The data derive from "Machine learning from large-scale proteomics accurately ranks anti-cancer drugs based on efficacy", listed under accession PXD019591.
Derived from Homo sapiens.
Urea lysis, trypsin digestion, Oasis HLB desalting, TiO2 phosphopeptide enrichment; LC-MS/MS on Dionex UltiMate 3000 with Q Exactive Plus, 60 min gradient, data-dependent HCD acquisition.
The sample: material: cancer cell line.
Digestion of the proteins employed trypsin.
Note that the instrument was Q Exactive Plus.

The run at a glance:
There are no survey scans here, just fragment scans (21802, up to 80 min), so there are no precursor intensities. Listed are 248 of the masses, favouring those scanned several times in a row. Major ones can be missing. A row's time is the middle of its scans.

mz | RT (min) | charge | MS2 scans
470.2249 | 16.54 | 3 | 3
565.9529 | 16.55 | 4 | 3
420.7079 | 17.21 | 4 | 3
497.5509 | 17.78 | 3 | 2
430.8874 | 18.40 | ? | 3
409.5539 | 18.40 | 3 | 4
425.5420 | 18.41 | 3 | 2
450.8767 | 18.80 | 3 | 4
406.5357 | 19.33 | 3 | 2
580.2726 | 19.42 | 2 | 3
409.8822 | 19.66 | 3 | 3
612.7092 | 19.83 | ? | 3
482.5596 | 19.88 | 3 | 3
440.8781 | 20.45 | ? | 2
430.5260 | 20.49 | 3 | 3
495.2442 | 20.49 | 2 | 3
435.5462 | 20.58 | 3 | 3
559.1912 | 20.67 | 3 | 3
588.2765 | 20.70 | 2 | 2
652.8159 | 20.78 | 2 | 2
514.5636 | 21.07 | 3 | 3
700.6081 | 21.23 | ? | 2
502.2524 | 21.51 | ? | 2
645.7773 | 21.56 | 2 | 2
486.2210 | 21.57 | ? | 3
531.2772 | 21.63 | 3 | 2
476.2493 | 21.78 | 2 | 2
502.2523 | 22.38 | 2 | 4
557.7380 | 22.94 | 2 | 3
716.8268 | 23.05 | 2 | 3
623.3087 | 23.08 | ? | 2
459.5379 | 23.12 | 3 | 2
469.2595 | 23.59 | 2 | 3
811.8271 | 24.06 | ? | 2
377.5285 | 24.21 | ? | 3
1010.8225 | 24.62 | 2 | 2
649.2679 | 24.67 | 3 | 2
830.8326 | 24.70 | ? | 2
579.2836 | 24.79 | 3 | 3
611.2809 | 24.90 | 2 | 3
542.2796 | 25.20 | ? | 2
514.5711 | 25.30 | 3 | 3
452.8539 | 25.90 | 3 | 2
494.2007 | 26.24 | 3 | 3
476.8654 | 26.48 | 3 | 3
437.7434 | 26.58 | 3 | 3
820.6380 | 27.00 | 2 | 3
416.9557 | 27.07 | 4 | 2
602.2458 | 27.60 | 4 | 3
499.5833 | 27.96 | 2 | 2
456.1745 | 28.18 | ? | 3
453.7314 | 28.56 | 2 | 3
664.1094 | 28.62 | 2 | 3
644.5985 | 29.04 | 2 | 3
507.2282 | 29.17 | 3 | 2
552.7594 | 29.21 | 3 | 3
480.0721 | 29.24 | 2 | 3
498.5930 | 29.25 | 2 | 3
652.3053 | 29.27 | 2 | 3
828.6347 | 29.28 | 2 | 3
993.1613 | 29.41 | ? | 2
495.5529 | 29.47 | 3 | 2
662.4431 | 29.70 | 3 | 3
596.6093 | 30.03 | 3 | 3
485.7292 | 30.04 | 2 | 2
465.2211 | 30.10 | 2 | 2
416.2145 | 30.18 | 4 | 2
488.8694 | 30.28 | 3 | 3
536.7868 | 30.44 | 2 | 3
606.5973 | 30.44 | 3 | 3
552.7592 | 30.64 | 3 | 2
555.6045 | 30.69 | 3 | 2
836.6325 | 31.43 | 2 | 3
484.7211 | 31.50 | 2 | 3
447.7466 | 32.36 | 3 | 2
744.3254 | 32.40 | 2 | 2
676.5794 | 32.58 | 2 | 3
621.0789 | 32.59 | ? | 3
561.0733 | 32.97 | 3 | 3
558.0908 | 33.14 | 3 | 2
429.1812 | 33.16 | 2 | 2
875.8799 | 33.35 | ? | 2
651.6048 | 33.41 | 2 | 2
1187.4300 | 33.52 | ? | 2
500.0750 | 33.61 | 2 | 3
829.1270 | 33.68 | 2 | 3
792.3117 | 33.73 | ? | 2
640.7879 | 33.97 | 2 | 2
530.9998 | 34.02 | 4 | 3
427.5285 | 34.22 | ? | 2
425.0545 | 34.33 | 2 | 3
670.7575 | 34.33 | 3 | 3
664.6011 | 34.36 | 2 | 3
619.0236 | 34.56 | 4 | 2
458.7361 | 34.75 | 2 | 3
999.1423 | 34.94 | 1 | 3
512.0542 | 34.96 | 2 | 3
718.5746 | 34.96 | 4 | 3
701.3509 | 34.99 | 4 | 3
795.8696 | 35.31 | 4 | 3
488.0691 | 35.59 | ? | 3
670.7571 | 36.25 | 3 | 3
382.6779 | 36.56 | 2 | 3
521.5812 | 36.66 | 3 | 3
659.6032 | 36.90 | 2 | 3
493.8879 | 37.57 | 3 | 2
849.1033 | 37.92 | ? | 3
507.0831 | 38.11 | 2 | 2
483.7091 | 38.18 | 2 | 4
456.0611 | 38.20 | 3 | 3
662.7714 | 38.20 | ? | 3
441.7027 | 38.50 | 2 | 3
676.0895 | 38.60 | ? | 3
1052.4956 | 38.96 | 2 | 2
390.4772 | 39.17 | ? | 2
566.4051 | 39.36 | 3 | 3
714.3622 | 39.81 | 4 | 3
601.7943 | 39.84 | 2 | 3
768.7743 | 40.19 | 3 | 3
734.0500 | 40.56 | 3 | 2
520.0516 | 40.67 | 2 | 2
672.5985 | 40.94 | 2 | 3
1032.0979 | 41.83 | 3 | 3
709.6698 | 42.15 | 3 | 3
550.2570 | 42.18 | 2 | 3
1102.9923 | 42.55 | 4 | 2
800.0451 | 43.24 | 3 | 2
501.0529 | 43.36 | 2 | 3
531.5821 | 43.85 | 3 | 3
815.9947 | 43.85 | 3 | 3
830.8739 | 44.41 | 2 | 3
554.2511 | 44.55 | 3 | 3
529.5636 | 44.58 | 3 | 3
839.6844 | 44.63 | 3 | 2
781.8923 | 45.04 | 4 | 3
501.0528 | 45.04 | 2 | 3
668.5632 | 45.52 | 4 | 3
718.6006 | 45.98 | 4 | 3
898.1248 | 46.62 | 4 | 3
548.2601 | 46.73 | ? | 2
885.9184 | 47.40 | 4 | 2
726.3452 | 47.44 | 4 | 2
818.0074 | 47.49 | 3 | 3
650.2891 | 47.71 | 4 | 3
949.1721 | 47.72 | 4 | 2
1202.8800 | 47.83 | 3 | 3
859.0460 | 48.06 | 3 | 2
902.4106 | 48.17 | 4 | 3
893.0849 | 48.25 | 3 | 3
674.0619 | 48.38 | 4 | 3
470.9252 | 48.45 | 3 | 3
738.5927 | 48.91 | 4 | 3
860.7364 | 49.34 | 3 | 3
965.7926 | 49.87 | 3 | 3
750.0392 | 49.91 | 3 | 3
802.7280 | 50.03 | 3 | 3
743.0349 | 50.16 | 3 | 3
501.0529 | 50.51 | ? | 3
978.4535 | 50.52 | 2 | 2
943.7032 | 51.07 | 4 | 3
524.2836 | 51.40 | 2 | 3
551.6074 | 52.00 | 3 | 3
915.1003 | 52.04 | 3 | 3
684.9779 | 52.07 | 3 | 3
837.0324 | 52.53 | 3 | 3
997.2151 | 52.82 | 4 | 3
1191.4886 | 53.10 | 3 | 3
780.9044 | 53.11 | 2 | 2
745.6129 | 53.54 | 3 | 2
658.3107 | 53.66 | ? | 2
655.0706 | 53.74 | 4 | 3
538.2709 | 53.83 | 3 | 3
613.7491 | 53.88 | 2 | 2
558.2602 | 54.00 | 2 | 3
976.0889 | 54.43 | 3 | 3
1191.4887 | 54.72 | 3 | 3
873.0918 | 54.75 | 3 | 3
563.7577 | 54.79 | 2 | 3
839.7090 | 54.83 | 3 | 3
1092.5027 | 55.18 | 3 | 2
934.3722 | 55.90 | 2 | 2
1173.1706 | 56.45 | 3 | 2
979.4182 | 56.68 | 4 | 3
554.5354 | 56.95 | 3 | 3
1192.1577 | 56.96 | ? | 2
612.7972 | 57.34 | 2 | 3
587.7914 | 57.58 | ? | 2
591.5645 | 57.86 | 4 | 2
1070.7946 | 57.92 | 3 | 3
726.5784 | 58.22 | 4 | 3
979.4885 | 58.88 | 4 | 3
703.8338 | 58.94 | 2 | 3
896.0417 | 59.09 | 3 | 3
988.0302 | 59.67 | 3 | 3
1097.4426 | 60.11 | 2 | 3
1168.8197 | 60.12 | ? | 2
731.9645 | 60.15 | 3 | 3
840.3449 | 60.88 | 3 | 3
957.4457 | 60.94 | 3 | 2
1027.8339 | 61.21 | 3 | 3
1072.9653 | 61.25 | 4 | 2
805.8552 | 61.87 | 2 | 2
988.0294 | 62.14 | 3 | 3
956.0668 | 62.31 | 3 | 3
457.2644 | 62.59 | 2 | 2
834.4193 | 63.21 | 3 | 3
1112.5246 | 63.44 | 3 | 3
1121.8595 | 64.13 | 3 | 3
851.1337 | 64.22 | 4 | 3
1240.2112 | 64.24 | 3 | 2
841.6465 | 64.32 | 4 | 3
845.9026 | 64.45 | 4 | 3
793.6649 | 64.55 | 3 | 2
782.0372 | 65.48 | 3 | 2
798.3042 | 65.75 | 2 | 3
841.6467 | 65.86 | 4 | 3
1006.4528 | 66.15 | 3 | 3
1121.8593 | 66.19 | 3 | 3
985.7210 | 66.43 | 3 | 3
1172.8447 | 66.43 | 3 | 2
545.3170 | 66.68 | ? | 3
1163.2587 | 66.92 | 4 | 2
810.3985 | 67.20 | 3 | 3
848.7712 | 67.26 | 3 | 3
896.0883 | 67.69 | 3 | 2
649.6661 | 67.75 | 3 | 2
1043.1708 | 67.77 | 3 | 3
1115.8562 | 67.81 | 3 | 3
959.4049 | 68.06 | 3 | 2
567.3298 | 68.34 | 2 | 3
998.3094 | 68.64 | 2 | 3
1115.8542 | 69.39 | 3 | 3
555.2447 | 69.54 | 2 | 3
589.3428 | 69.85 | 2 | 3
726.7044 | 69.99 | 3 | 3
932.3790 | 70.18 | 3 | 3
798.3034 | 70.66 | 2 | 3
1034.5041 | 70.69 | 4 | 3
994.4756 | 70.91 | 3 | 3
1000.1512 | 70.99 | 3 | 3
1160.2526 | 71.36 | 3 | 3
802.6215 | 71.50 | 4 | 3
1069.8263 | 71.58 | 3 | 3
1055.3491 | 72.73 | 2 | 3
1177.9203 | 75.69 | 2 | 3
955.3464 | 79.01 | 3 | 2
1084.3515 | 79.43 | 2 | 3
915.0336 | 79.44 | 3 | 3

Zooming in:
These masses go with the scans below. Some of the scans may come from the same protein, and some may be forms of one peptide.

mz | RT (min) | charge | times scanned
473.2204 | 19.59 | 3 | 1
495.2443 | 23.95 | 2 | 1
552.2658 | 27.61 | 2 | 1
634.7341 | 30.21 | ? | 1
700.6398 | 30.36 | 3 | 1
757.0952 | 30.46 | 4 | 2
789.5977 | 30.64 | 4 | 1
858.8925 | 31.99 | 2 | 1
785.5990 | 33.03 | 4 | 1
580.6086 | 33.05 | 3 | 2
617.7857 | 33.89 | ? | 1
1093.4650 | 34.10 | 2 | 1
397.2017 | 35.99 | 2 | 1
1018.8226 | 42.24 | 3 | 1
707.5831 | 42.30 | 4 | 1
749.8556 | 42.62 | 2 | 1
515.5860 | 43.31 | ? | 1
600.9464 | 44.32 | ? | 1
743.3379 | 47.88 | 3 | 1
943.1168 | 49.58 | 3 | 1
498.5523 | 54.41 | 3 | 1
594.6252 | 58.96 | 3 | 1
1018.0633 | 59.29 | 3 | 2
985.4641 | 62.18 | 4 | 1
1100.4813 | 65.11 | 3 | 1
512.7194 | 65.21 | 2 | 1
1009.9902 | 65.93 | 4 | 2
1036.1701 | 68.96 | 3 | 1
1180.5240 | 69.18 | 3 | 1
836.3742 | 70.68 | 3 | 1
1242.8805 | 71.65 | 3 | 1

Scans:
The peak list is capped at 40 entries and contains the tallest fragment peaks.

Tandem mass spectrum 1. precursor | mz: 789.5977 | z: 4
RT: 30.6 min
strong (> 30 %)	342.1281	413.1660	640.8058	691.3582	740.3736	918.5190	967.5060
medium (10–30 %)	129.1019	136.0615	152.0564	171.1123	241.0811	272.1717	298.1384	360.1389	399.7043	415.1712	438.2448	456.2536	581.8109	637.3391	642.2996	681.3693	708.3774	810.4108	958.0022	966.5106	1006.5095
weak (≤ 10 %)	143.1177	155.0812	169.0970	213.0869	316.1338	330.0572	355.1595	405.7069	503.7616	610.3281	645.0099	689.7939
Assigned peaks: y5 642.2996, y9 1006.5095, y9^2 503.7616, b4 456.2536, b6 610.3281, b7 681.3693, b8 810.4108, b8^2 405.7069, y1-H2O 129.1019, b4-H2O 438.2448
Ranked matches: {"RVAEPGAEATS(+79.97)STGEESGSEHPPAVPM(+15.99)HNK": "15%", "RVAEPGAEATSS(+79.97)TGEESGSEHPPAVPM(+15.99)HNK": "10%", "RVAEPGAEATSSTGEES(+79.97)GSEHPPAVPM(+15.99)HNK": "10%", "RVAEPGAEATSSTGEESGS(+79.97)EHPPAVPM(+15.99)HNK": "10%"}
The peaks do not settle the modification site.

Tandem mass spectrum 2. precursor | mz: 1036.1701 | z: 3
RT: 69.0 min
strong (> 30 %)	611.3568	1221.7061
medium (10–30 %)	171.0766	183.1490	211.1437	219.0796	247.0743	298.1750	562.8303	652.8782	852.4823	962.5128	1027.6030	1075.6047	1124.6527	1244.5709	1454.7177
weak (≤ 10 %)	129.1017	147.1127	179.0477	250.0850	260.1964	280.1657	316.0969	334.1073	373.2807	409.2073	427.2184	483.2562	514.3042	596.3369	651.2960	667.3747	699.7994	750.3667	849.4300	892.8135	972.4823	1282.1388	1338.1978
Assigned peaks: y1 147.1127, y2 260.1964, y3 373.2807, y9 1027.6030, y9^2 514.3042, y10 1124.6527, y10^2 562.8303, y11 1221.7061, y11^2 611.3568, y23^2 1282.1388, b2 247.0743, b3 334.1073, y1-H2O 129.1017, y12-H3PO4^2 652.8782, y16-H3PO4^2 852.4823, b3-H2O 316.0969, a2 219.0796, int(PL-CO) 183.1490, int(PL) 211.1437, int(SPL-H2O) 280.1657, int(SPL) 298.1750, int(PLSE) 427.2184, int(PPPETE) 651.2960
Ranked matches: {"DMSPLSETEMALGKDVT(+79.97)PPPETEVVLIK": "85%"}

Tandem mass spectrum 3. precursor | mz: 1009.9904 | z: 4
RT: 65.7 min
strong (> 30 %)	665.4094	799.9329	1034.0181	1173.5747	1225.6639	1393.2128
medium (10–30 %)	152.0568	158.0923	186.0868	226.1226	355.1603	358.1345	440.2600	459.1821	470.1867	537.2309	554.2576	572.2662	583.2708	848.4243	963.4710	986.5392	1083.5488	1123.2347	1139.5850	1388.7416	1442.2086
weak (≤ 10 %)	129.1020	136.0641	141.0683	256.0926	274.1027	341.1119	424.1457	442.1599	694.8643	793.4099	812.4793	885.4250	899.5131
Assigned peaks: y4 440.2600, y6 665.4094, y7 812.4793, y8 899.5131, y9 986.5392, y25^2 1442.2086, b2 186.0868, b4 358.1345, b5 459.1821, b6 572.2662, y12-H3PO4 1225.6639, y13-H3PO4^2 694.8643, y15-H3PO4^2 799.9329, y21-H3PO4^2 1173.5747, y25-H3PO4^2 1393.2128, b4-NH3 341.1119, b5-NH3 442.1599, b6-H2O 554.2576, a2 158.0923, int(GDT-H2O) 256.0926, int(GDT) 274.1027, int(PQE) 355.1603, int(PQED) 470.1867, int(PQEDL) 583.2708
Ranked matches: {"NAGDTLPQEDLPLTKPEMFENPLYGS(+79.97)LSSFPKPAPR": "90%"}

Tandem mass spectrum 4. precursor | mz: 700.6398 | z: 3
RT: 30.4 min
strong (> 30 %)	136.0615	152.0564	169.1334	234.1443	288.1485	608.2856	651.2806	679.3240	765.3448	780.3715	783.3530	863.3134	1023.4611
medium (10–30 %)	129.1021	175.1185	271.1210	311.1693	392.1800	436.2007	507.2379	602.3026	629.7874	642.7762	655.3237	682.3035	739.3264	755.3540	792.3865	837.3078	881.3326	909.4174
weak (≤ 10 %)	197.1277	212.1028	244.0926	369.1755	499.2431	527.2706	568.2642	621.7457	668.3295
Assigned peaks: y2 234.1443, y4 436.2007, y5 507.2379, y6 608.2856, y7 679.3240, y8 780.3715, y9 909.4174, y10 1023.4611, b2 288.1485, b4 499.2431, b7 881.3326, y1-H2O 129.1021, b2-NH3 271.1210, b5-H3PO4 568.2642, b6-H3PO4 682.3035, b7-H3PO4 783.3530, b7-H2O 863.3134, b7-H3PO4^2 392.1800, int(PV-CO) 169.1334, int(PV) 197.1277, int(PN) 212.1028, int(NE) 244.0926, int(PVN) 311.1693
Ranked matches: {"MRPNS(+79.97)NTPVNETATASDSK": "95%"}

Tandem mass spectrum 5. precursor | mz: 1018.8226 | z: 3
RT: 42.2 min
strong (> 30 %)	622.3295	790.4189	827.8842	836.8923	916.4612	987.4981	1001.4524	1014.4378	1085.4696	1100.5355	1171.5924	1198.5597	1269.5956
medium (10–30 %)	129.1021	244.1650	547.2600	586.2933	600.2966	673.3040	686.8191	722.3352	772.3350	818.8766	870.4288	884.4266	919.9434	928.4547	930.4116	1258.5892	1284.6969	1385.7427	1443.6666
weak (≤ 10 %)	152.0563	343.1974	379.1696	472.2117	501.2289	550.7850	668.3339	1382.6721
Assigned peaks: y2 244.1650, y6 622.3295, y8 790.4189, y10 1014.4378, y11 1085.4696, y12 1198.5597, y13 1269.5956, y14 1382.6721, y18^2 870.4288, b3 343.1974, b6 600.2966, b10 930.4116, b11 1001.4524, b11^2 501.2289, b14 1258.5892, b16^2 686.8191, b17 1443.6666, b17^2 722.3352, b19^2 836.8923, y1-H2O 129.1021, y10-H3PO4 916.4612, y11-H3PO4 987.4981, y14-H3PO4 1284.6969, y15-H3PO4 1385.7427, b19-H2O^2 827.8842, b20-H2O^2 884.4266, b21-H2O^2 919.9434, int(PSGH) 379.1696, int(PAPSGH) 547.2600
Ranked matches: {"KVDEGAGDSAAVASGGAQTLALAGS(+79.97)PAPSGHPK": "99%"}

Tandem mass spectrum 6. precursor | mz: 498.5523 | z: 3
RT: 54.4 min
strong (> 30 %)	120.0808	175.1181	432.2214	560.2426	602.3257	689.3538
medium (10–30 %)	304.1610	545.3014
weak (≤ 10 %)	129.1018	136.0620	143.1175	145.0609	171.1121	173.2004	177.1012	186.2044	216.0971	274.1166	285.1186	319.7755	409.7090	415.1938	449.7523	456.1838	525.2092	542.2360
Assigned peaks: y1 175.1181, y2 304.1610, y3 432.2214, y4 545.3014, y5 602.3257, y6 689.3538, b2 216.0971, y3-NH3 415.1938, y7-H2O^2 409.7090, b3-H3PO4 285.1186, b6-H3PO4 560.2426, int(GL-CO) 143.1175, int(SG) 145.0609, int(GL) 171.1121, imm. F 120.0808
Ranked matches: {"SQS(+79.97)FAGFSGLQER": "80%", "S(+79.97)QSFAGFSGLQER": "15%"}
The peaks do not settle the modification site.

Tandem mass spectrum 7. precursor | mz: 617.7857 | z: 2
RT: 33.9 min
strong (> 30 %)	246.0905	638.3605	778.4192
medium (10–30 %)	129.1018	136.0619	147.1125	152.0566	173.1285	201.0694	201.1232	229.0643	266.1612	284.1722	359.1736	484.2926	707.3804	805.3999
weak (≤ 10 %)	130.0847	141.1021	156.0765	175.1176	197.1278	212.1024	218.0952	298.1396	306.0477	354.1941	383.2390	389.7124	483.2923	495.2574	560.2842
Assigned peaks: y1 147.1125, y2 284.1722, y3 383.2390, y6 638.3605, b2 246.0905, b3 359.1736, y1-H2O 129.1018, y1-NH3 130.0847, y2-H2O 266.1612, y7-H3PO4 707.3804, y7-H3PO4^2 354.1941, y8-H3PO4 778.4192, y8-H3PO4^2 389.7124, b2-NH3 229.0643, a2 218.0952, int(TV-CO) 173.1285, int(TV) 201.1232
Ranked matches: {"MNIAS(+79.97)PGTVHK": "99%"}

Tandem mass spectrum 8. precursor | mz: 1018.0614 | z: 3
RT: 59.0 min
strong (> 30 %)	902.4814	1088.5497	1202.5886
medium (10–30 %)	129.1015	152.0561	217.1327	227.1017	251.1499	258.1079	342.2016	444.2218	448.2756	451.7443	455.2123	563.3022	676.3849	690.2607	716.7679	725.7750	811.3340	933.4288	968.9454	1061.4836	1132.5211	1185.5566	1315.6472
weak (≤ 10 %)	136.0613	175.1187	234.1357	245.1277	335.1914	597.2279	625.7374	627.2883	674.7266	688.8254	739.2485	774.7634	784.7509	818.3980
Assigned peaks: y3 335.1914, y4 448.2756, y5 563.3022, y6 676.3849, y8 902.4814, y8^2 451.7443, y10 1088.5497, y11 1202.5886, b2 251.1499, b6 627.2883, y1-H2O 129.1015, y11-NH3 1185.5566, b8-H3PO4 811.3340, b14-H3PO4^2 784.7509, int(EP) 227.1017, int(GEA) 258.1079, int(LDL) 342.2016, int(PELD) 455.2123
Ranked matches: {"LHGGFDS(+79.97)DC(+57.02)S(+79.97)EDGEALNGEPELDLTSK": "90%"}

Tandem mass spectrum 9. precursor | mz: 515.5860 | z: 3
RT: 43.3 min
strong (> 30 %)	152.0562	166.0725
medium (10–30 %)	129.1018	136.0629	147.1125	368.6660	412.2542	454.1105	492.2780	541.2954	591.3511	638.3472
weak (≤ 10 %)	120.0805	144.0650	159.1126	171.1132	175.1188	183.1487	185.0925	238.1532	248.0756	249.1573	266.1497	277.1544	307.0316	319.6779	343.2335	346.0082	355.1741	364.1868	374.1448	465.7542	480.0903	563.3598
Assigned peaks: y1 147.1125, y3 343.2335, y6^2 368.6660, b4 492.2780, b5 591.3511, y1-H2O 129.1018, y4-H3PO4 412.2542, y5-H3PO4 541.2954, y6-H3PO4 638.3472, y6-H3PO4^2 319.6779, int(SYI) 364.1868
Ranked matches: {"KSYIVMSPES(+79.97)PVK": "99%"}

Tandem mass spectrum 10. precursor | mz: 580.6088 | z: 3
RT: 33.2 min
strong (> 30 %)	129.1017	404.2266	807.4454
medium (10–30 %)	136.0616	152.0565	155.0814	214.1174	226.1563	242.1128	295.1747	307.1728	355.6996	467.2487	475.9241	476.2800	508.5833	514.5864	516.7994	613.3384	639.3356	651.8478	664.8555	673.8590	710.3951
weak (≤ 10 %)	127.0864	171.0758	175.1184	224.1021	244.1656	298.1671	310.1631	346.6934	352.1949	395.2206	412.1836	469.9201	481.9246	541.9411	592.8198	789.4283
Assigned peaks: y1 175.1184, y4 476.2800, y5 613.3384, y5^2 307.1728, y6 710.3951, y6^2 355.6996, y7 807.4454, y7^2 404.2266, y9^2 516.7994, y14^3 514.5864, y5-H2O^2 298.1671, y6-H2O^2 346.6934, y7-H2O 789.4283, y7-H2O^2 395.2206, y13-H3PO4^2 673.8590, a2 171.0758, int(PG-CO) 127.0864, int(PG) 155.0814, int(SPG-H2O) 224.1021, int(PK) 226.1563, int(SPG) 242.1128, int(HTL) 352.1949
Ranked matches: {"(-17.03)-QSPGSTS(+79.97)PKPPHTLSR": "60%", "(-17.03)-QSPGS(+79.97)TSPKPPHTLSR": "15%", "(-17.03)-QS(+79.97)PGSTSPKPPHTLSR": "10%", "(-17.03)-QSPGST(+79.97)SPKPPHTLSR": "5%"}
The peaks do not settle the modification site.

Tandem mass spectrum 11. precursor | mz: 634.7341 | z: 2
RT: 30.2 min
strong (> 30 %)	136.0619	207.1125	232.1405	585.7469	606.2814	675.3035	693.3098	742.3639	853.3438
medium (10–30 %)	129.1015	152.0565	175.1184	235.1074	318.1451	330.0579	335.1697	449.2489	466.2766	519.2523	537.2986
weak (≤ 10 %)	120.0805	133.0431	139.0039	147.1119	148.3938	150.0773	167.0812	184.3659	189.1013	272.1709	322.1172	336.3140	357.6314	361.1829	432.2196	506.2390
Assigned peaks: y1 175.1184, y2 232.1405, y3 361.1829, y4 432.2196, y5 519.2523, y6 606.2814, y7 693.3098, y8 853.3438, b2 235.1074, y7-H2O 675.3035, b3-H3PO4 318.1451, a2 207.1125, p-H3PO4^2 585.7469, imm. F 120.0805, imm. C(cam) 133.0431
Ranked matches: {"SFT(+79.97)C(+57.02)SSSAEGR": "95%"}

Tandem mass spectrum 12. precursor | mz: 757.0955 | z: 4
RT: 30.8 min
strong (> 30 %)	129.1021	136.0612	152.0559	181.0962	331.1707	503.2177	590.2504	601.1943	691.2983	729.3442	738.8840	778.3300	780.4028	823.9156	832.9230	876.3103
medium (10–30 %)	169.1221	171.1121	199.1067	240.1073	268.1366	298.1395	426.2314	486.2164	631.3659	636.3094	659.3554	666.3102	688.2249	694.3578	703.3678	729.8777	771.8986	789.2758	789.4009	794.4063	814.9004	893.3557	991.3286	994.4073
Assigned peaks: y5 601.1943, y6 688.2249, y7 789.2758, y8 876.3103, y9 991.3286, b13^2 703.3678, b14^2 738.8840, b15^2 789.4009, b16^2 832.9230, y3-H3PO4 331.1707, y5-H3PO4 503.2177, y6-H3PO4 590.2504, y7-H3PO4 691.2983, y8-H3PO4 778.3300, y9-H3PO4 893.3557, y10-H3PO4 994.4073, b6-NH3 666.3102, b7-NH3 794.4063, b13-H2O^2 694.3578, b14-H2O^2 729.8777, b15-H2O^2 780.4028, b16-H2O^2 823.9156, int(VA) 171.1121, int(TP-H2O) 181.0962, int(TP) 199.1067, int(PAE) 298.1395, int(EKPA) 426.2314, int(PTATD) 486.2164
Ranked matches: {"QEKPAEKPAETPVATSPTATDSTSGDSS(+79.97)R": "50%", "QEKPAEKPAETPVATSPTATDSTSGDS(+79.97)SR": "40%"}
The peaks do not settle the modification site.

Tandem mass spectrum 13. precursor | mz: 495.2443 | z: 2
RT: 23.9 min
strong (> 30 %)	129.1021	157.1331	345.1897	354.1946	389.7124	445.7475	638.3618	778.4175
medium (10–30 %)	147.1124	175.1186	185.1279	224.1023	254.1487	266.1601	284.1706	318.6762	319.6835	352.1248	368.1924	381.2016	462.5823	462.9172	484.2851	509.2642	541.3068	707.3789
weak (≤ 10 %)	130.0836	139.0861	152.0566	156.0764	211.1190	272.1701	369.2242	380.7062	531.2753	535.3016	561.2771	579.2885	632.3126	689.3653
Compared with scan 7, this peptide measures about 245.08 Da lighter. Recurring here: that scan's y1, y2 and y6.
Assigned peaks: y1 147.1124, y2 284.1706, y4 484.2851, y5 541.3068, y6 638.3618, y6^2 319.6835, b2 185.1279, b3 352.1248, y1-H2O 129.1021, y2-H2O 266.1601, y7-H3PO4 707.3789, y7-H3PO4^2 354.1946, y8-H3PO4 778.4175, y8-H3PO4^2 389.7124, b3-H3PO4 254.1487, a2 157.1331
Ranked matches: {"IAS(+79.97)PGTVHK": "99%"}

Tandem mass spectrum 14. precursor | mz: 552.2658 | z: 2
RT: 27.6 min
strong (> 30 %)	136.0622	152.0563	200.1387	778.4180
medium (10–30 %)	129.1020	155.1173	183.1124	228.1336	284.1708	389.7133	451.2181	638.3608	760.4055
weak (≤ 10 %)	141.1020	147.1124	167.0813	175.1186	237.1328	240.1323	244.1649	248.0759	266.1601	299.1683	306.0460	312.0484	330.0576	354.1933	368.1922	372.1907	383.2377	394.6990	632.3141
Compared with scan 13, the neutral mass is about 114.04 Da heavier. Recurring here: that scan's y1, y2 and y6. Moved by the same mass: that scan's b2 to 299.1683 (b3 here).
Assigned peaks: y1 147.1124, y2 284.1708, y3 383.2377, y6 638.3608, b2 228.1336, b3 299.1683, y1-H2O 129.1020, y2-H2O 266.1601, y7-H3PO4^2 354.1933, y8-H3PO4 778.4180, y8-H3PO4^2 389.7133, b4-H3PO4 368.1922, a2 200.1387, int(VH) 237.1328
Ranked matches: {"NIAS(+79.97)PGTVHK": "99%"}

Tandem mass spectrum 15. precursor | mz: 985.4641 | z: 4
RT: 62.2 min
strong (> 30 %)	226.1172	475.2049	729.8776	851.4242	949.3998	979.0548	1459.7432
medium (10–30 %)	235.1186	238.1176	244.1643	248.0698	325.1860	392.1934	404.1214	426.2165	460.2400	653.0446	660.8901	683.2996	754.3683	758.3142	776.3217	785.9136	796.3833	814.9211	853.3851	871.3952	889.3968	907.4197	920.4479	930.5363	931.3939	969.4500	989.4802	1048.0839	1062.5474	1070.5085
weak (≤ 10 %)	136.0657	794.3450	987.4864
Assigned peaks: y4 460.2400, y8 949.3998, y8^2 475.2049, b2 248.0698, b9 907.4197, y7-H3PO4 754.3683, y8-H3PO4 851.4242, y8-H2O 931.3939, y8-H3PO4^2 426.2165, y17-H3PO4^2 920.4479, b4-H2O 404.1214, b8-H2O 776.3217, int(PQ) 226.1172, int(PH) 235.1186, int(PQV) 325.1860, int(PQVNED) 683.2996
Ranked matches: {"SC(+57.02)SSISTALPQVNEDLVSLPHQLPEASEPPQS(+79.97)PSEK": "60%"}

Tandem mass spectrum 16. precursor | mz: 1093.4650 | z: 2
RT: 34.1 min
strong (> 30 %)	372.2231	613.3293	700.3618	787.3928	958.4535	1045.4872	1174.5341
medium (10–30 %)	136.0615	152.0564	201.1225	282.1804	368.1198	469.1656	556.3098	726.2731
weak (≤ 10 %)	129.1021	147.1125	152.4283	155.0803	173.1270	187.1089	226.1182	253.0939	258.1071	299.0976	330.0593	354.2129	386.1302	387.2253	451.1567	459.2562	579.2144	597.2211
Assigned peaks: y1 147.1125, y4 372.2231, y5 459.2562, y6 556.3098, y7 613.3293, y8 700.3618, y9 787.3928, y11 958.4535, y12 1045.4872, y13 1174.5341, b2 201.1225, b4 387.2253, y1-H2O 129.1021, y4-H2O 354.2129, b3-H2O 282.1804, a2 173.1270, int(GP) 155.0803, int(SV) 187.1089, int(PGA) 226.1182, int(QE) 258.1071
Ranked matches: {"LSVSS(+79.97)NDTQESGNSSGPSPGAK": "65%", "LSVSSNDT(+79.97)QESGNSSGPSPGAK": "20%", "LSVS(+79.97)SNDTQESGNSSGPSPGAK": "10%"}
The peaks do not settle the modification site.

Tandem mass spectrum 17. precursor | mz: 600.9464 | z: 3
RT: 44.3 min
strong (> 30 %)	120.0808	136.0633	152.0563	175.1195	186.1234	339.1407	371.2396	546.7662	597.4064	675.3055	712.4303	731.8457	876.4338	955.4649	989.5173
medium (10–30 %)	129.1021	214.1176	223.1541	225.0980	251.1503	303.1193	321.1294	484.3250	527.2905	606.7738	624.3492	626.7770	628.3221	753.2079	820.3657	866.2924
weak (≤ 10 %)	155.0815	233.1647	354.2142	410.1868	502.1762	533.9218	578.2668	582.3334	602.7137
Assigned peaks: y1 175.1195, y3 371.2396, y3^2 186.1234, y4 484.3250, y5 597.4064, y6 712.4303, y7 955.4649, y8^2 546.7662, y9^2 626.7770, y10^2 675.3055, y11^2 731.8457, y12^3 533.9218, b3 339.1407, b9^2 602.7137, y3-NH3 354.2142, b3-H2O 321.1294, int(HI-CO) 223.1541, int(SH) 225.0980, int(HI) 251.1503, int(PC(+57.02)HY(+79.97)D) 753.2079, int(PC(+57.02)HY(+79.97)DL) 866.2924
Ranked matches: {"NSHIPC(+57.02)HY(+79.97)DLLPVR": "99%"}

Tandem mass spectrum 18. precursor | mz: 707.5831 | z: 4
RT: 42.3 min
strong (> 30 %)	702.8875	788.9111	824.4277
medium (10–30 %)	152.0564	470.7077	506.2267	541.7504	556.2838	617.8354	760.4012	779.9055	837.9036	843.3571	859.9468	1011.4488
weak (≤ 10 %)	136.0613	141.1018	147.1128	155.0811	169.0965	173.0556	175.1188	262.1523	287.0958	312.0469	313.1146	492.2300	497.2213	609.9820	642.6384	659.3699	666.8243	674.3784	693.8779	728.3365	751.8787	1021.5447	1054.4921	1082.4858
Assigned peaks: y1 175.1188, y2 262.1523, y12^2 666.8243, y14^2 751.8787, y16^2 837.9036, b2 173.0556, b4 287.0958, b9 843.3571, b10^2 470.7077, b11 1011.4488, b11^2 506.2267, b12 1082.4858, b12^2 541.7504, y5-H3PO4 556.2838, y10-H3PO4 1021.5447, y12-H3PO4^2 617.8354, y13-H3PO4^2 674.3784, y14-H3PO4^2 702.8875, y15-H3PO4^2 760.4012, y16-H3PO4^2 788.9111, y17-H3PO4^2 824.4277, y18-H3PO4^2 859.9468, b11-H2O^2 497.2213, a12 1054.4921, int(PA-CO) 141.1018, int(GP) 155.0811, int(PA) 169.0965
Ranked matches: {"DGGGVRDEGPAAAGDGLGRPLGPTPS(+79.97)QSR": "65%", "DGGGVRDEGPAAAGDGLGRPLGPT(+79.97)PSQSR": "20%", "DGGGVRDEGPAAAGDGLGRPLGPTPSQS(+79.97)R": "15%"}
The peaks do not settle the modification site.

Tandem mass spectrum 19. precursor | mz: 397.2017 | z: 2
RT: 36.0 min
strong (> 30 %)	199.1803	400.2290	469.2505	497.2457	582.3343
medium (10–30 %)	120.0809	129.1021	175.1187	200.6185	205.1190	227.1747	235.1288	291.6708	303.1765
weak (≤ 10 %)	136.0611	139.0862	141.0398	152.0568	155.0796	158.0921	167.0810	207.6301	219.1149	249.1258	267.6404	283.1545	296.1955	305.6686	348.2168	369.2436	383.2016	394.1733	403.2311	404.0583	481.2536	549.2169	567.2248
Assigned peaks: y1 175.1187, y3 303.1765, y4 400.2290, y4^2 200.6185, y5 567.2248, b2 227.1747, b3 394.1733, y1-NH3 158.0921, y4-NH3 383.2016, y5-H3PO4 469.2505, y5-H2O 549.2169, y5-H3PO4^2 235.1288, y6-H3PO4 582.3343, y6-H3PO4^2 291.6708, b3-H3PO4 296.1955, a2 199.1803, p-H3PO4^2 348.2168, int(PG) 155.0796
Ranked matches: {"LLS(+79.97)PGAR": "99%"}

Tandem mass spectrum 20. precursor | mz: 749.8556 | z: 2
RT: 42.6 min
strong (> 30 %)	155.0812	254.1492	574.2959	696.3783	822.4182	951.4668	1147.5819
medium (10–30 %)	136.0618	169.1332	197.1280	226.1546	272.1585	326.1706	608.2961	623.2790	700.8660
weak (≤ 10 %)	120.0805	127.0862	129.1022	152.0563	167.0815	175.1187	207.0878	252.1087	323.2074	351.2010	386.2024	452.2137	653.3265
Assigned peaks: y3 272.1585, y4 386.2024, y7 696.3783, y12^2 623.2790, b2 155.0812, b3 254.1492, b4 351.2010, y9-H3PO4 822.4182, y10-H3PO4 951.4668, y12-H3PO4 1147.5819, y12-H3PO4^2 574.2959, a2 127.0862, a3 226.1546, a4 323.2074, p-H3PO4^2 700.8660, int(VP-CO) 169.1332, int(VP) 197.1280, int(PVE) 326.1706
Ranked matches: {"PGVPVEGS(+79.97)PGRNPGV": "99%"}

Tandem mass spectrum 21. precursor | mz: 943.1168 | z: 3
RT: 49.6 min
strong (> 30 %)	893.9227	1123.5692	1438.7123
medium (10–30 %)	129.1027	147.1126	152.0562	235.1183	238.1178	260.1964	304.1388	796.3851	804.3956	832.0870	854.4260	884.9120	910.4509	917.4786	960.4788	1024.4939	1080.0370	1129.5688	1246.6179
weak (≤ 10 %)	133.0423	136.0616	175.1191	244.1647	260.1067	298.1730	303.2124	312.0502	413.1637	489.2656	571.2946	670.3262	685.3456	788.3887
Assigned peaks: y1 147.1126, y2 260.1964, y7 796.3851, y9 1024.4939, y10 1123.5692, y13 1438.7123, y14^2 788.3887, y19^2 1080.0370, y20^2 1129.5688, y22^2 1246.6179, y1-H2O 129.1027, b3-H3PO4 238.1178, b6-H3PO4 571.2946, b16-NH3^2 893.9227, p-H3PO4^3 910.4509, int(PH) 235.1183, int(VC(+57.02)) 260.1067, imm. C(cam) 133.0423
Ranked matches: {"APS(+79.97)PHVVQENLHSEVVEVC(+57.02)TSSTLK": "90%"}

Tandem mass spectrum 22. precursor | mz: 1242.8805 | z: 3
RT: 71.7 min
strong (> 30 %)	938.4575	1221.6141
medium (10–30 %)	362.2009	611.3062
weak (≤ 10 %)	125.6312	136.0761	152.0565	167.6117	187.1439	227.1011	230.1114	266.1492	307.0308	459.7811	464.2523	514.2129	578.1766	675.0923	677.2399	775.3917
Assigned peaks: y3 362.2009, y7 775.3917, y8 938.4575, y11 1221.6141, y11^2 611.3062, b5-H3PO4 514.2129, a2 187.1439, imm. Y 136.0761
Ranked matches: {"TLDS(+79.97)DISC(+57.02)PLLESDLAYSDDDVPSVYENGLSQK via the M+1 peak": "10%", "TLDSDISC(+57.02)PLLESDLAYS(+79.97)DDDVPSVYENGLSQK via the M+1 peak": "10%", "TLDSDIS(+79.97)C(+57.02)PLLESDLAYSDDDVPSVYENGLSQK via the M+1 peak": "10%", "TLDSDISC(+57.02)PLLES(+79.97)DLAYSDDDVPSVYENGLSQK via the M+1 peak": "10%"}
The peaks do not settle the modification site.

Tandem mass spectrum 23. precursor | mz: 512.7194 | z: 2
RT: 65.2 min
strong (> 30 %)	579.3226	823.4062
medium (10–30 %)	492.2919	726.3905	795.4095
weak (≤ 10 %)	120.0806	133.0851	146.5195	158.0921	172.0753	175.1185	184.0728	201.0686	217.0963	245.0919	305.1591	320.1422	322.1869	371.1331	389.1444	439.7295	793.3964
Assigned peaks: y1 175.1185, y2 322.1869, y4 492.2919, y5 579.3226, y6 726.3905, y1-NH3 158.0921, y2-NH3 305.1591, y7-H3PO4 795.4095, b2-H3PO4 201.0686, imm. F 120.0806
Ranked matches: {"MS(+79.97)FSGIFR": "99%"}

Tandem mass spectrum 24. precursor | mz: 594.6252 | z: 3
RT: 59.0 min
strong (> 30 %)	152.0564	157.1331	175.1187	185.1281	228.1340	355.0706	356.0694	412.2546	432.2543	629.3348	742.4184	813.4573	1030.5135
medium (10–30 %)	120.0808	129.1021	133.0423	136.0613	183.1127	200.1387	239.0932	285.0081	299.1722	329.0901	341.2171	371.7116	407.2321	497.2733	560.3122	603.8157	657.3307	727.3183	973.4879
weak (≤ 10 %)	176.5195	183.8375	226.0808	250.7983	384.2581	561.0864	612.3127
Assigned peaks: y1 175.1187, y4 432.2543, y5 560.3122, y6 727.3183, b2 185.1281, b4 412.2546, y6-H3PO4 629.3348, y7-H3PO4 742.4184, y7-H3PO4^2 371.7116, y8-H3PO4 813.4573, y8-H3PO4^2 407.2321, y9-H3PO4 973.4879, y10-H3PO4 1030.5135, a2 157.1331, a4 384.2581, int(LN-CO) 200.1387, int(LN) 228.1340, int(ALN) 299.1722, int(LNL) 341.2171, imm. C(cam) 133.0423
Ranked matches: {"IALNLEGC(+57.02)ALS(+79.97)QGSLR": "99%"}

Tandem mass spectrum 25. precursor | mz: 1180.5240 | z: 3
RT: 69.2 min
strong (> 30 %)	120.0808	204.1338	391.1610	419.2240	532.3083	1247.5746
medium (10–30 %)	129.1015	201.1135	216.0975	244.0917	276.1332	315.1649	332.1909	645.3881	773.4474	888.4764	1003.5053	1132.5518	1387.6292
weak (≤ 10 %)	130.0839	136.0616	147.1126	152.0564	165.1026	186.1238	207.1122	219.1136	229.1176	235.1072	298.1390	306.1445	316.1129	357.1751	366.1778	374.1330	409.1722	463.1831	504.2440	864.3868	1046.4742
Assigned peaks: y1 147.1126, y2 204.1338, y3 332.1909, y4 419.2240, y5 532.3083, y6 645.3881, y7 773.4474, y8 888.4764, y9 1003.5053, y10 1132.5518, y11 1247.5746, b2 276.1332, b3 391.1610, b4 504.2440, y1-H2O 129.1015, y1-NH3 130.0839, y2-H2O 186.1238, y3-NH3 315.1649, y4-H2O^2 201.1135, y13-H3PO4 1387.6292, b3-NH3 374.1330, b10-H2O 1046.4742, int(SF-CO) 207.1122, int(SQ) 216.0975, int(FA) 219.1136, int(DL) 229.1176, int(SF) 235.1072, int(QD) 244.0917, int(SFA) 306.1445, int(AED) 316.1129, int(QDL) 357.1751, int(FAED) 463.1831, imm. F 120.0808
Ranked matches: {"FQDLSEGSSISQLSFAEDIS(+79.97)ADEDDQILSQGK": "75%", "FQDLSEGSSISQLS(+79.97)FAEDISADEDDQILSQGK": "5%", "FQDLSEGSS(+79.97)ISQLSFAEDISADEDDQILSQGK": "5%"}
The peaks do not settle the modification site.

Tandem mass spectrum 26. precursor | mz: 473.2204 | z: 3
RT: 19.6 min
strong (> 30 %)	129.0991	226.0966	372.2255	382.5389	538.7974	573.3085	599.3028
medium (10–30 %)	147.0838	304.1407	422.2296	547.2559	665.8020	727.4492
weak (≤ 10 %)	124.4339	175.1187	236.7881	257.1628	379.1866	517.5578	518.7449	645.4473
Assigned peaks: y3 372.2255, y6 727.4492, y9^2 538.7974, y11^2 665.8020, y2-H2O 257.1628, y10-H3PO4^2 573.3085
Ranked matches: {"SSS(+79.97)PHDKNLPQK": "85%"}

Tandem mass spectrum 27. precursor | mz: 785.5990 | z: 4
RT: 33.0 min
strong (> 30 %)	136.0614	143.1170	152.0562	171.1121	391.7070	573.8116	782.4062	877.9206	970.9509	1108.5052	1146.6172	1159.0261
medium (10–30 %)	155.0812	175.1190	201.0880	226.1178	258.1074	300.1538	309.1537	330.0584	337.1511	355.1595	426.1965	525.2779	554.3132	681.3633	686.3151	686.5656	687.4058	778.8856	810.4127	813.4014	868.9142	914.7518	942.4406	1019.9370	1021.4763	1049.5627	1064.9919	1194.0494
Assigned peaks: y1 175.1190, y4 554.3132, y6 782.4062, y6^2 391.7070, y9 1049.5627, y10 1146.6172, y10^2 573.8116, y14^2 778.8856, y18^2 1019.9370, b2 171.1121, b3 300.1538, y15-H3PO4^2 813.4014, y16-H3PO4^2 877.9206, y17-H3PO4^2 942.4406, y18-H3PO4^2 970.9509, y19-H3PO4^2 1021.4763, y20-H3PO4^2 1064.9919, y21-H3PO4^2 1108.5052, y22-H3PO4^2 1159.0261, a2 143.1170, int(PG) 155.0812, int(AE) 201.0880, int(PGA) 226.1178, int(GAE) 258.1074, int(AEPG) 355.1595, int(PGAEA) 426.1965
Ranked matches: {"VAEPGAEATSSTGEES(+79.97)GSEHPPAVPMHNKR": "90%", "VAEPGAEATSSTGEESGS(+79.97)EHPPAVPMHNKR": "10%"}
The peaks do not settle the modification site.

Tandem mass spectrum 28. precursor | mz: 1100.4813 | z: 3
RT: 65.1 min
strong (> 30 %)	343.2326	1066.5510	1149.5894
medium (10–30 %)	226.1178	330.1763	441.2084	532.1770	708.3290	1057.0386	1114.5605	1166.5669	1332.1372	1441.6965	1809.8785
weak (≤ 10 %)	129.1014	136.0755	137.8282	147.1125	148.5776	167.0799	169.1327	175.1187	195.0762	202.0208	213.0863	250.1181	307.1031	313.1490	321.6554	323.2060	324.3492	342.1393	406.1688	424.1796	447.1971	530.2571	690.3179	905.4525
Assigned peaks: y1 147.1125, y3 343.2326, y11 1166.5669, y13 1441.6965, y17^2 905.4525, y20^2 1066.5510, y1-H2O 129.1014, y22-H3PO4^2 1149.5894, y25-H3PO4^2 1332.1372, b3-H3PO4 226.1178, b4-H3PO4 313.1490, b5-H3PO4 441.2084, int(PPK) 323.2060
Ranked matches: {"GS(+79.97)VSQPST(+79.97)PS(+79.97)PPKPTGIFQTSANSSFEPVK": "35%", "GS(+79.97)VSQPS(+79.97)TPS(+79.97)PPKPTGIFQTSANSSFEPVK": "20%", "GSVS(+79.97)QPST(+79.97)PS(+79.97)PPKPTGIFQTSANSSFEPVK": "20%", "GSVS(+79.97)QPS(+79.97)TPS(+79.97)PPKPTGIFQTSANSSFEPVK": "10%"}
The peaks do not settle the modification site.

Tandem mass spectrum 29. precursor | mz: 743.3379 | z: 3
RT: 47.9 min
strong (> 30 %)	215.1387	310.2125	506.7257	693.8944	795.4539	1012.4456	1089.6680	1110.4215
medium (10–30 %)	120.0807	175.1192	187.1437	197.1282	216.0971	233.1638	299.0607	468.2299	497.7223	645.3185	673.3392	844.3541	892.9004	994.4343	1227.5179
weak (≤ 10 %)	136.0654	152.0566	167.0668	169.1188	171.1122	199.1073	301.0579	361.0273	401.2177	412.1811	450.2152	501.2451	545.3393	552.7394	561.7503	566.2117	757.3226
Assigned peaks: none made
Ranked matches: not identified

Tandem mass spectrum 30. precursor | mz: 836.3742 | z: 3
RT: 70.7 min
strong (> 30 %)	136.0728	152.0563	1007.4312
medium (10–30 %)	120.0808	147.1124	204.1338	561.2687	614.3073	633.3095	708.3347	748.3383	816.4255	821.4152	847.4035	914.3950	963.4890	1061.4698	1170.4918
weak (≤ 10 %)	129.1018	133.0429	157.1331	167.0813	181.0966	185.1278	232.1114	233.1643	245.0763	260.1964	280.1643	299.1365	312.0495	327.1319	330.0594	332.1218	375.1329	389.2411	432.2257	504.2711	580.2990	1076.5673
Assigned peaks: y1 147.1124, y2 260.1964, y3 389.2411, y4 504.2711, y5 633.3095, y6 748.3383, y7 847.4035, y8 1007.4312, y9 1170.4918, b2 185.1278, b9 914.3950, b10 1061.4698, y1-H2O 129.1018, b9-H3PO4 816.4255, b10-H3PO4 963.4890, b11-H3PO4 1076.5673, a2 157.1331, int(DE) 245.0763, int(YY-CO) 299.1365, int(YY) 327.1319, int(C(+57.02)VD) 375.1329, imm. F 120.0808, imm. C(cam) 133.0429, imm. Y 136.0728
Ranked matches: {"ALAPS(+79.97)PPAEFIYYC(+57.02)VDEDELK": "99%"}

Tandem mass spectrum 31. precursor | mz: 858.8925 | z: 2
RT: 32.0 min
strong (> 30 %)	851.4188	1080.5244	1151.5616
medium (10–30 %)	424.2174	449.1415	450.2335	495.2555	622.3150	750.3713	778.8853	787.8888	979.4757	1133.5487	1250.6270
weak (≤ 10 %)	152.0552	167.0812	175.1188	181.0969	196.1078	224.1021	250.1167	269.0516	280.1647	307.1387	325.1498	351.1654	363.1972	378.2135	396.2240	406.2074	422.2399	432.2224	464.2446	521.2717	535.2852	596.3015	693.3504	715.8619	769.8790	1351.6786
Assigned peaks: y1 175.1188, y3 363.1972, y4 464.2446, y5 535.2852, y6 622.3150, y7 693.3504, y8 750.3713, y9 851.4188, y10 979.4757, y11 1080.5244, y12 1151.5616, y13 1250.6270, y14 1351.6786, b2 269.0516, y12-H2O 1133.5487, y15-H2O^2 715.8619, b4-H2O 449.1415
Ranked matches: {"TS(+79.97)PTVATQTGASATSTR": "85%", "T(+79.97)SPTVATQTGASATSTR": "10%"}
The peaks do not settle the modification site.

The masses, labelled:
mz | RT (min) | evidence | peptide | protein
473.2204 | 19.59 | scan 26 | SSS(+79.97)PHDKNLPQK | MYCBP2
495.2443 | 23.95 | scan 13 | IAS(+79.97)PGTVHK | SNRK
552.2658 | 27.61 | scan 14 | NIAS(+79.97)PGTVHK | SNRK
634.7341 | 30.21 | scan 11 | SFT(+79.97)C(+57.02)SSSAEGR | INPP5D
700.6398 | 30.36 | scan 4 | MRPNS(+79.97)NTPVNETATASDSK | ZNF609
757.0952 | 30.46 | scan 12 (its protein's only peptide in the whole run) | QEKPAEKPAETPVATSPTATDSTSGDSS(+79.97)R (site uncertain) | RAD23B (rests on one peptide)
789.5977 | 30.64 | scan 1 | RVAEPGAEATS(+79.97)STGEESGSEHPPAVPM(+15.99)HNK (only a guess) | RRP1B, if the peptide is right
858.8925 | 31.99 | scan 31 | TS(+79.97)PTVATQTGASATSTR (site uncertain) | FAM117B
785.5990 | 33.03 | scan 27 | VAEPGAEATSSTGEES(+79.97)GSEHPPAVPMHNKR (site uncertain) | RRP1B
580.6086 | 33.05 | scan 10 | (-17.03)-QSPGSTS(+79.97)PKPPHTLSR (site uncertain) | RRP8
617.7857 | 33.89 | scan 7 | MNIAS(+79.97)PGTVHK | SNRK
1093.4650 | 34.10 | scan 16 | LSVSS(+79.97)NDTQESGNSSGPSPGAK (site uncertain) | ARFGEF1
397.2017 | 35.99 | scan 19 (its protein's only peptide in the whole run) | LLS(+79.97)PGAR | COMT (rests on one peptide)
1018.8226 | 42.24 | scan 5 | KVDEGAGDSAAVASGGAQTLALAGS(+79.97)PAPSGHPK | OGFR
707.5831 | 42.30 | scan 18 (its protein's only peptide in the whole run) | DGGGVRDEGPAAAGDGLGRPLGPTPS(+79.97)QSR (site uncertain) | SLC12A2 (rests on one peptide)
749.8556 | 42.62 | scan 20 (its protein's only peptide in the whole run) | PGVPVEGS(+79.97)PGRNPGV | CNNM3 (rests on one peptide)
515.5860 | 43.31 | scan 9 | KSYIVMSPES(+79.97)PVK | ZBTB44
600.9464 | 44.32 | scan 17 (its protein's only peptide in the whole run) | NSHIPC(+57.02)HY(+79.97)DLLPVR | MEGF10 (rests on one peptide)
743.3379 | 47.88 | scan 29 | unknown | -
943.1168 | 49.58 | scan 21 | APS(+79.97)PHVVQENLHSEVVEVC(+57.02)TSSTLK | MYCBP2
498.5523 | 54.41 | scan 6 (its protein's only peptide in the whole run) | SQS(+79.97)FAGFSGLQER (site uncertain) | RIPOR2 (rests on one peptide)
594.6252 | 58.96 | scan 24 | IALNLEGC(+57.02)ALS(+79.97)QGSLR | OGFR
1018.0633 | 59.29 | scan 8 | LHGGFDS(+79.97)DC(+57.02)S(+79.97)EDGEALNGEPELDLTSK | GTPBP1
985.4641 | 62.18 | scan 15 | SC(+57.02)SSISTALPQVNEDLVSLPHQLPEASEPPQS(+79.97)PSEK (uncertain) | USP36, if the peptide is right
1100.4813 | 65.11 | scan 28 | GS(+79.97)VSQPST(+79.97)PS(+79.97)PPKPTGIFQTSANSSFEPVK (site uncertain) | SEC16A
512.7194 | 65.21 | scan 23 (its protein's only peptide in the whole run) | MS(+79.97)FSGIFR | PRKAG2 (rests on one peptide)
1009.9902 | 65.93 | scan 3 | NAGDTLPQEDLPLTKPEMFENPLYGS(+79.97)LSSFPKPAPR | INPP5D
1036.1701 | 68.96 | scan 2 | DMSPLSETEMALGKDVT(+79.97)PPPETEVVLIK | MAP4
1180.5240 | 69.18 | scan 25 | FQDLSEGSSISQLSFAEDIS(+79.97)ADEDDQILSQGK (site uncertain) | RRP1B
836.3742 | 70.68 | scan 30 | ALAPS(+79.97)PPAEFIYYC(+57.02)VDEDELK | a variant or close relative of MBD1
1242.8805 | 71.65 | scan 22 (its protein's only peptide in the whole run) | TLDS(+79.97)DISC(+57.02)PLLESDLAYSDDDVPSVYENGLSQK via the M+1 peak (only a guess) | ATAD2, if the peptide is right (rests on one peptide)

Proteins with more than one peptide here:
- Scans 3 and 11: 2 peptides of Phosphatidylinositol 3,4,5-trisphosphate 5-phosphatase 1 (INPP5D, Q92835). These scans cover residues 999-1034 and 1085-1095 of its 1189 residues.
- Scans 5 and 24: 2 peptides of Opioid growth factor receptor (OGFR, Q9NZT2). These scans cover residues 410-425 and 460-492 of its 677 residues.
- Scans 7, 13 and 14: 3 peptides of SNF-related serine/threonine-protein kinase (SNRK, Q9NRH2). These scans cover residues 514-524 of its 765 residues.
- Scans 21 and 26: 2 peptides of E3 ubiquitin-protein ligase MYCBP2 (MYCBP2, O75592). These scans cover residues 2842-2853 and 2918-2942 of its 4678 residues.
- Scans 25 and 27: 2 peptides of Ribosomal RNA processing protein 1 homolog B (RRP1B, Q14684). These scans cover residues 331-362 and 443-472 of its 758 residues. Scan 1 may belong here too.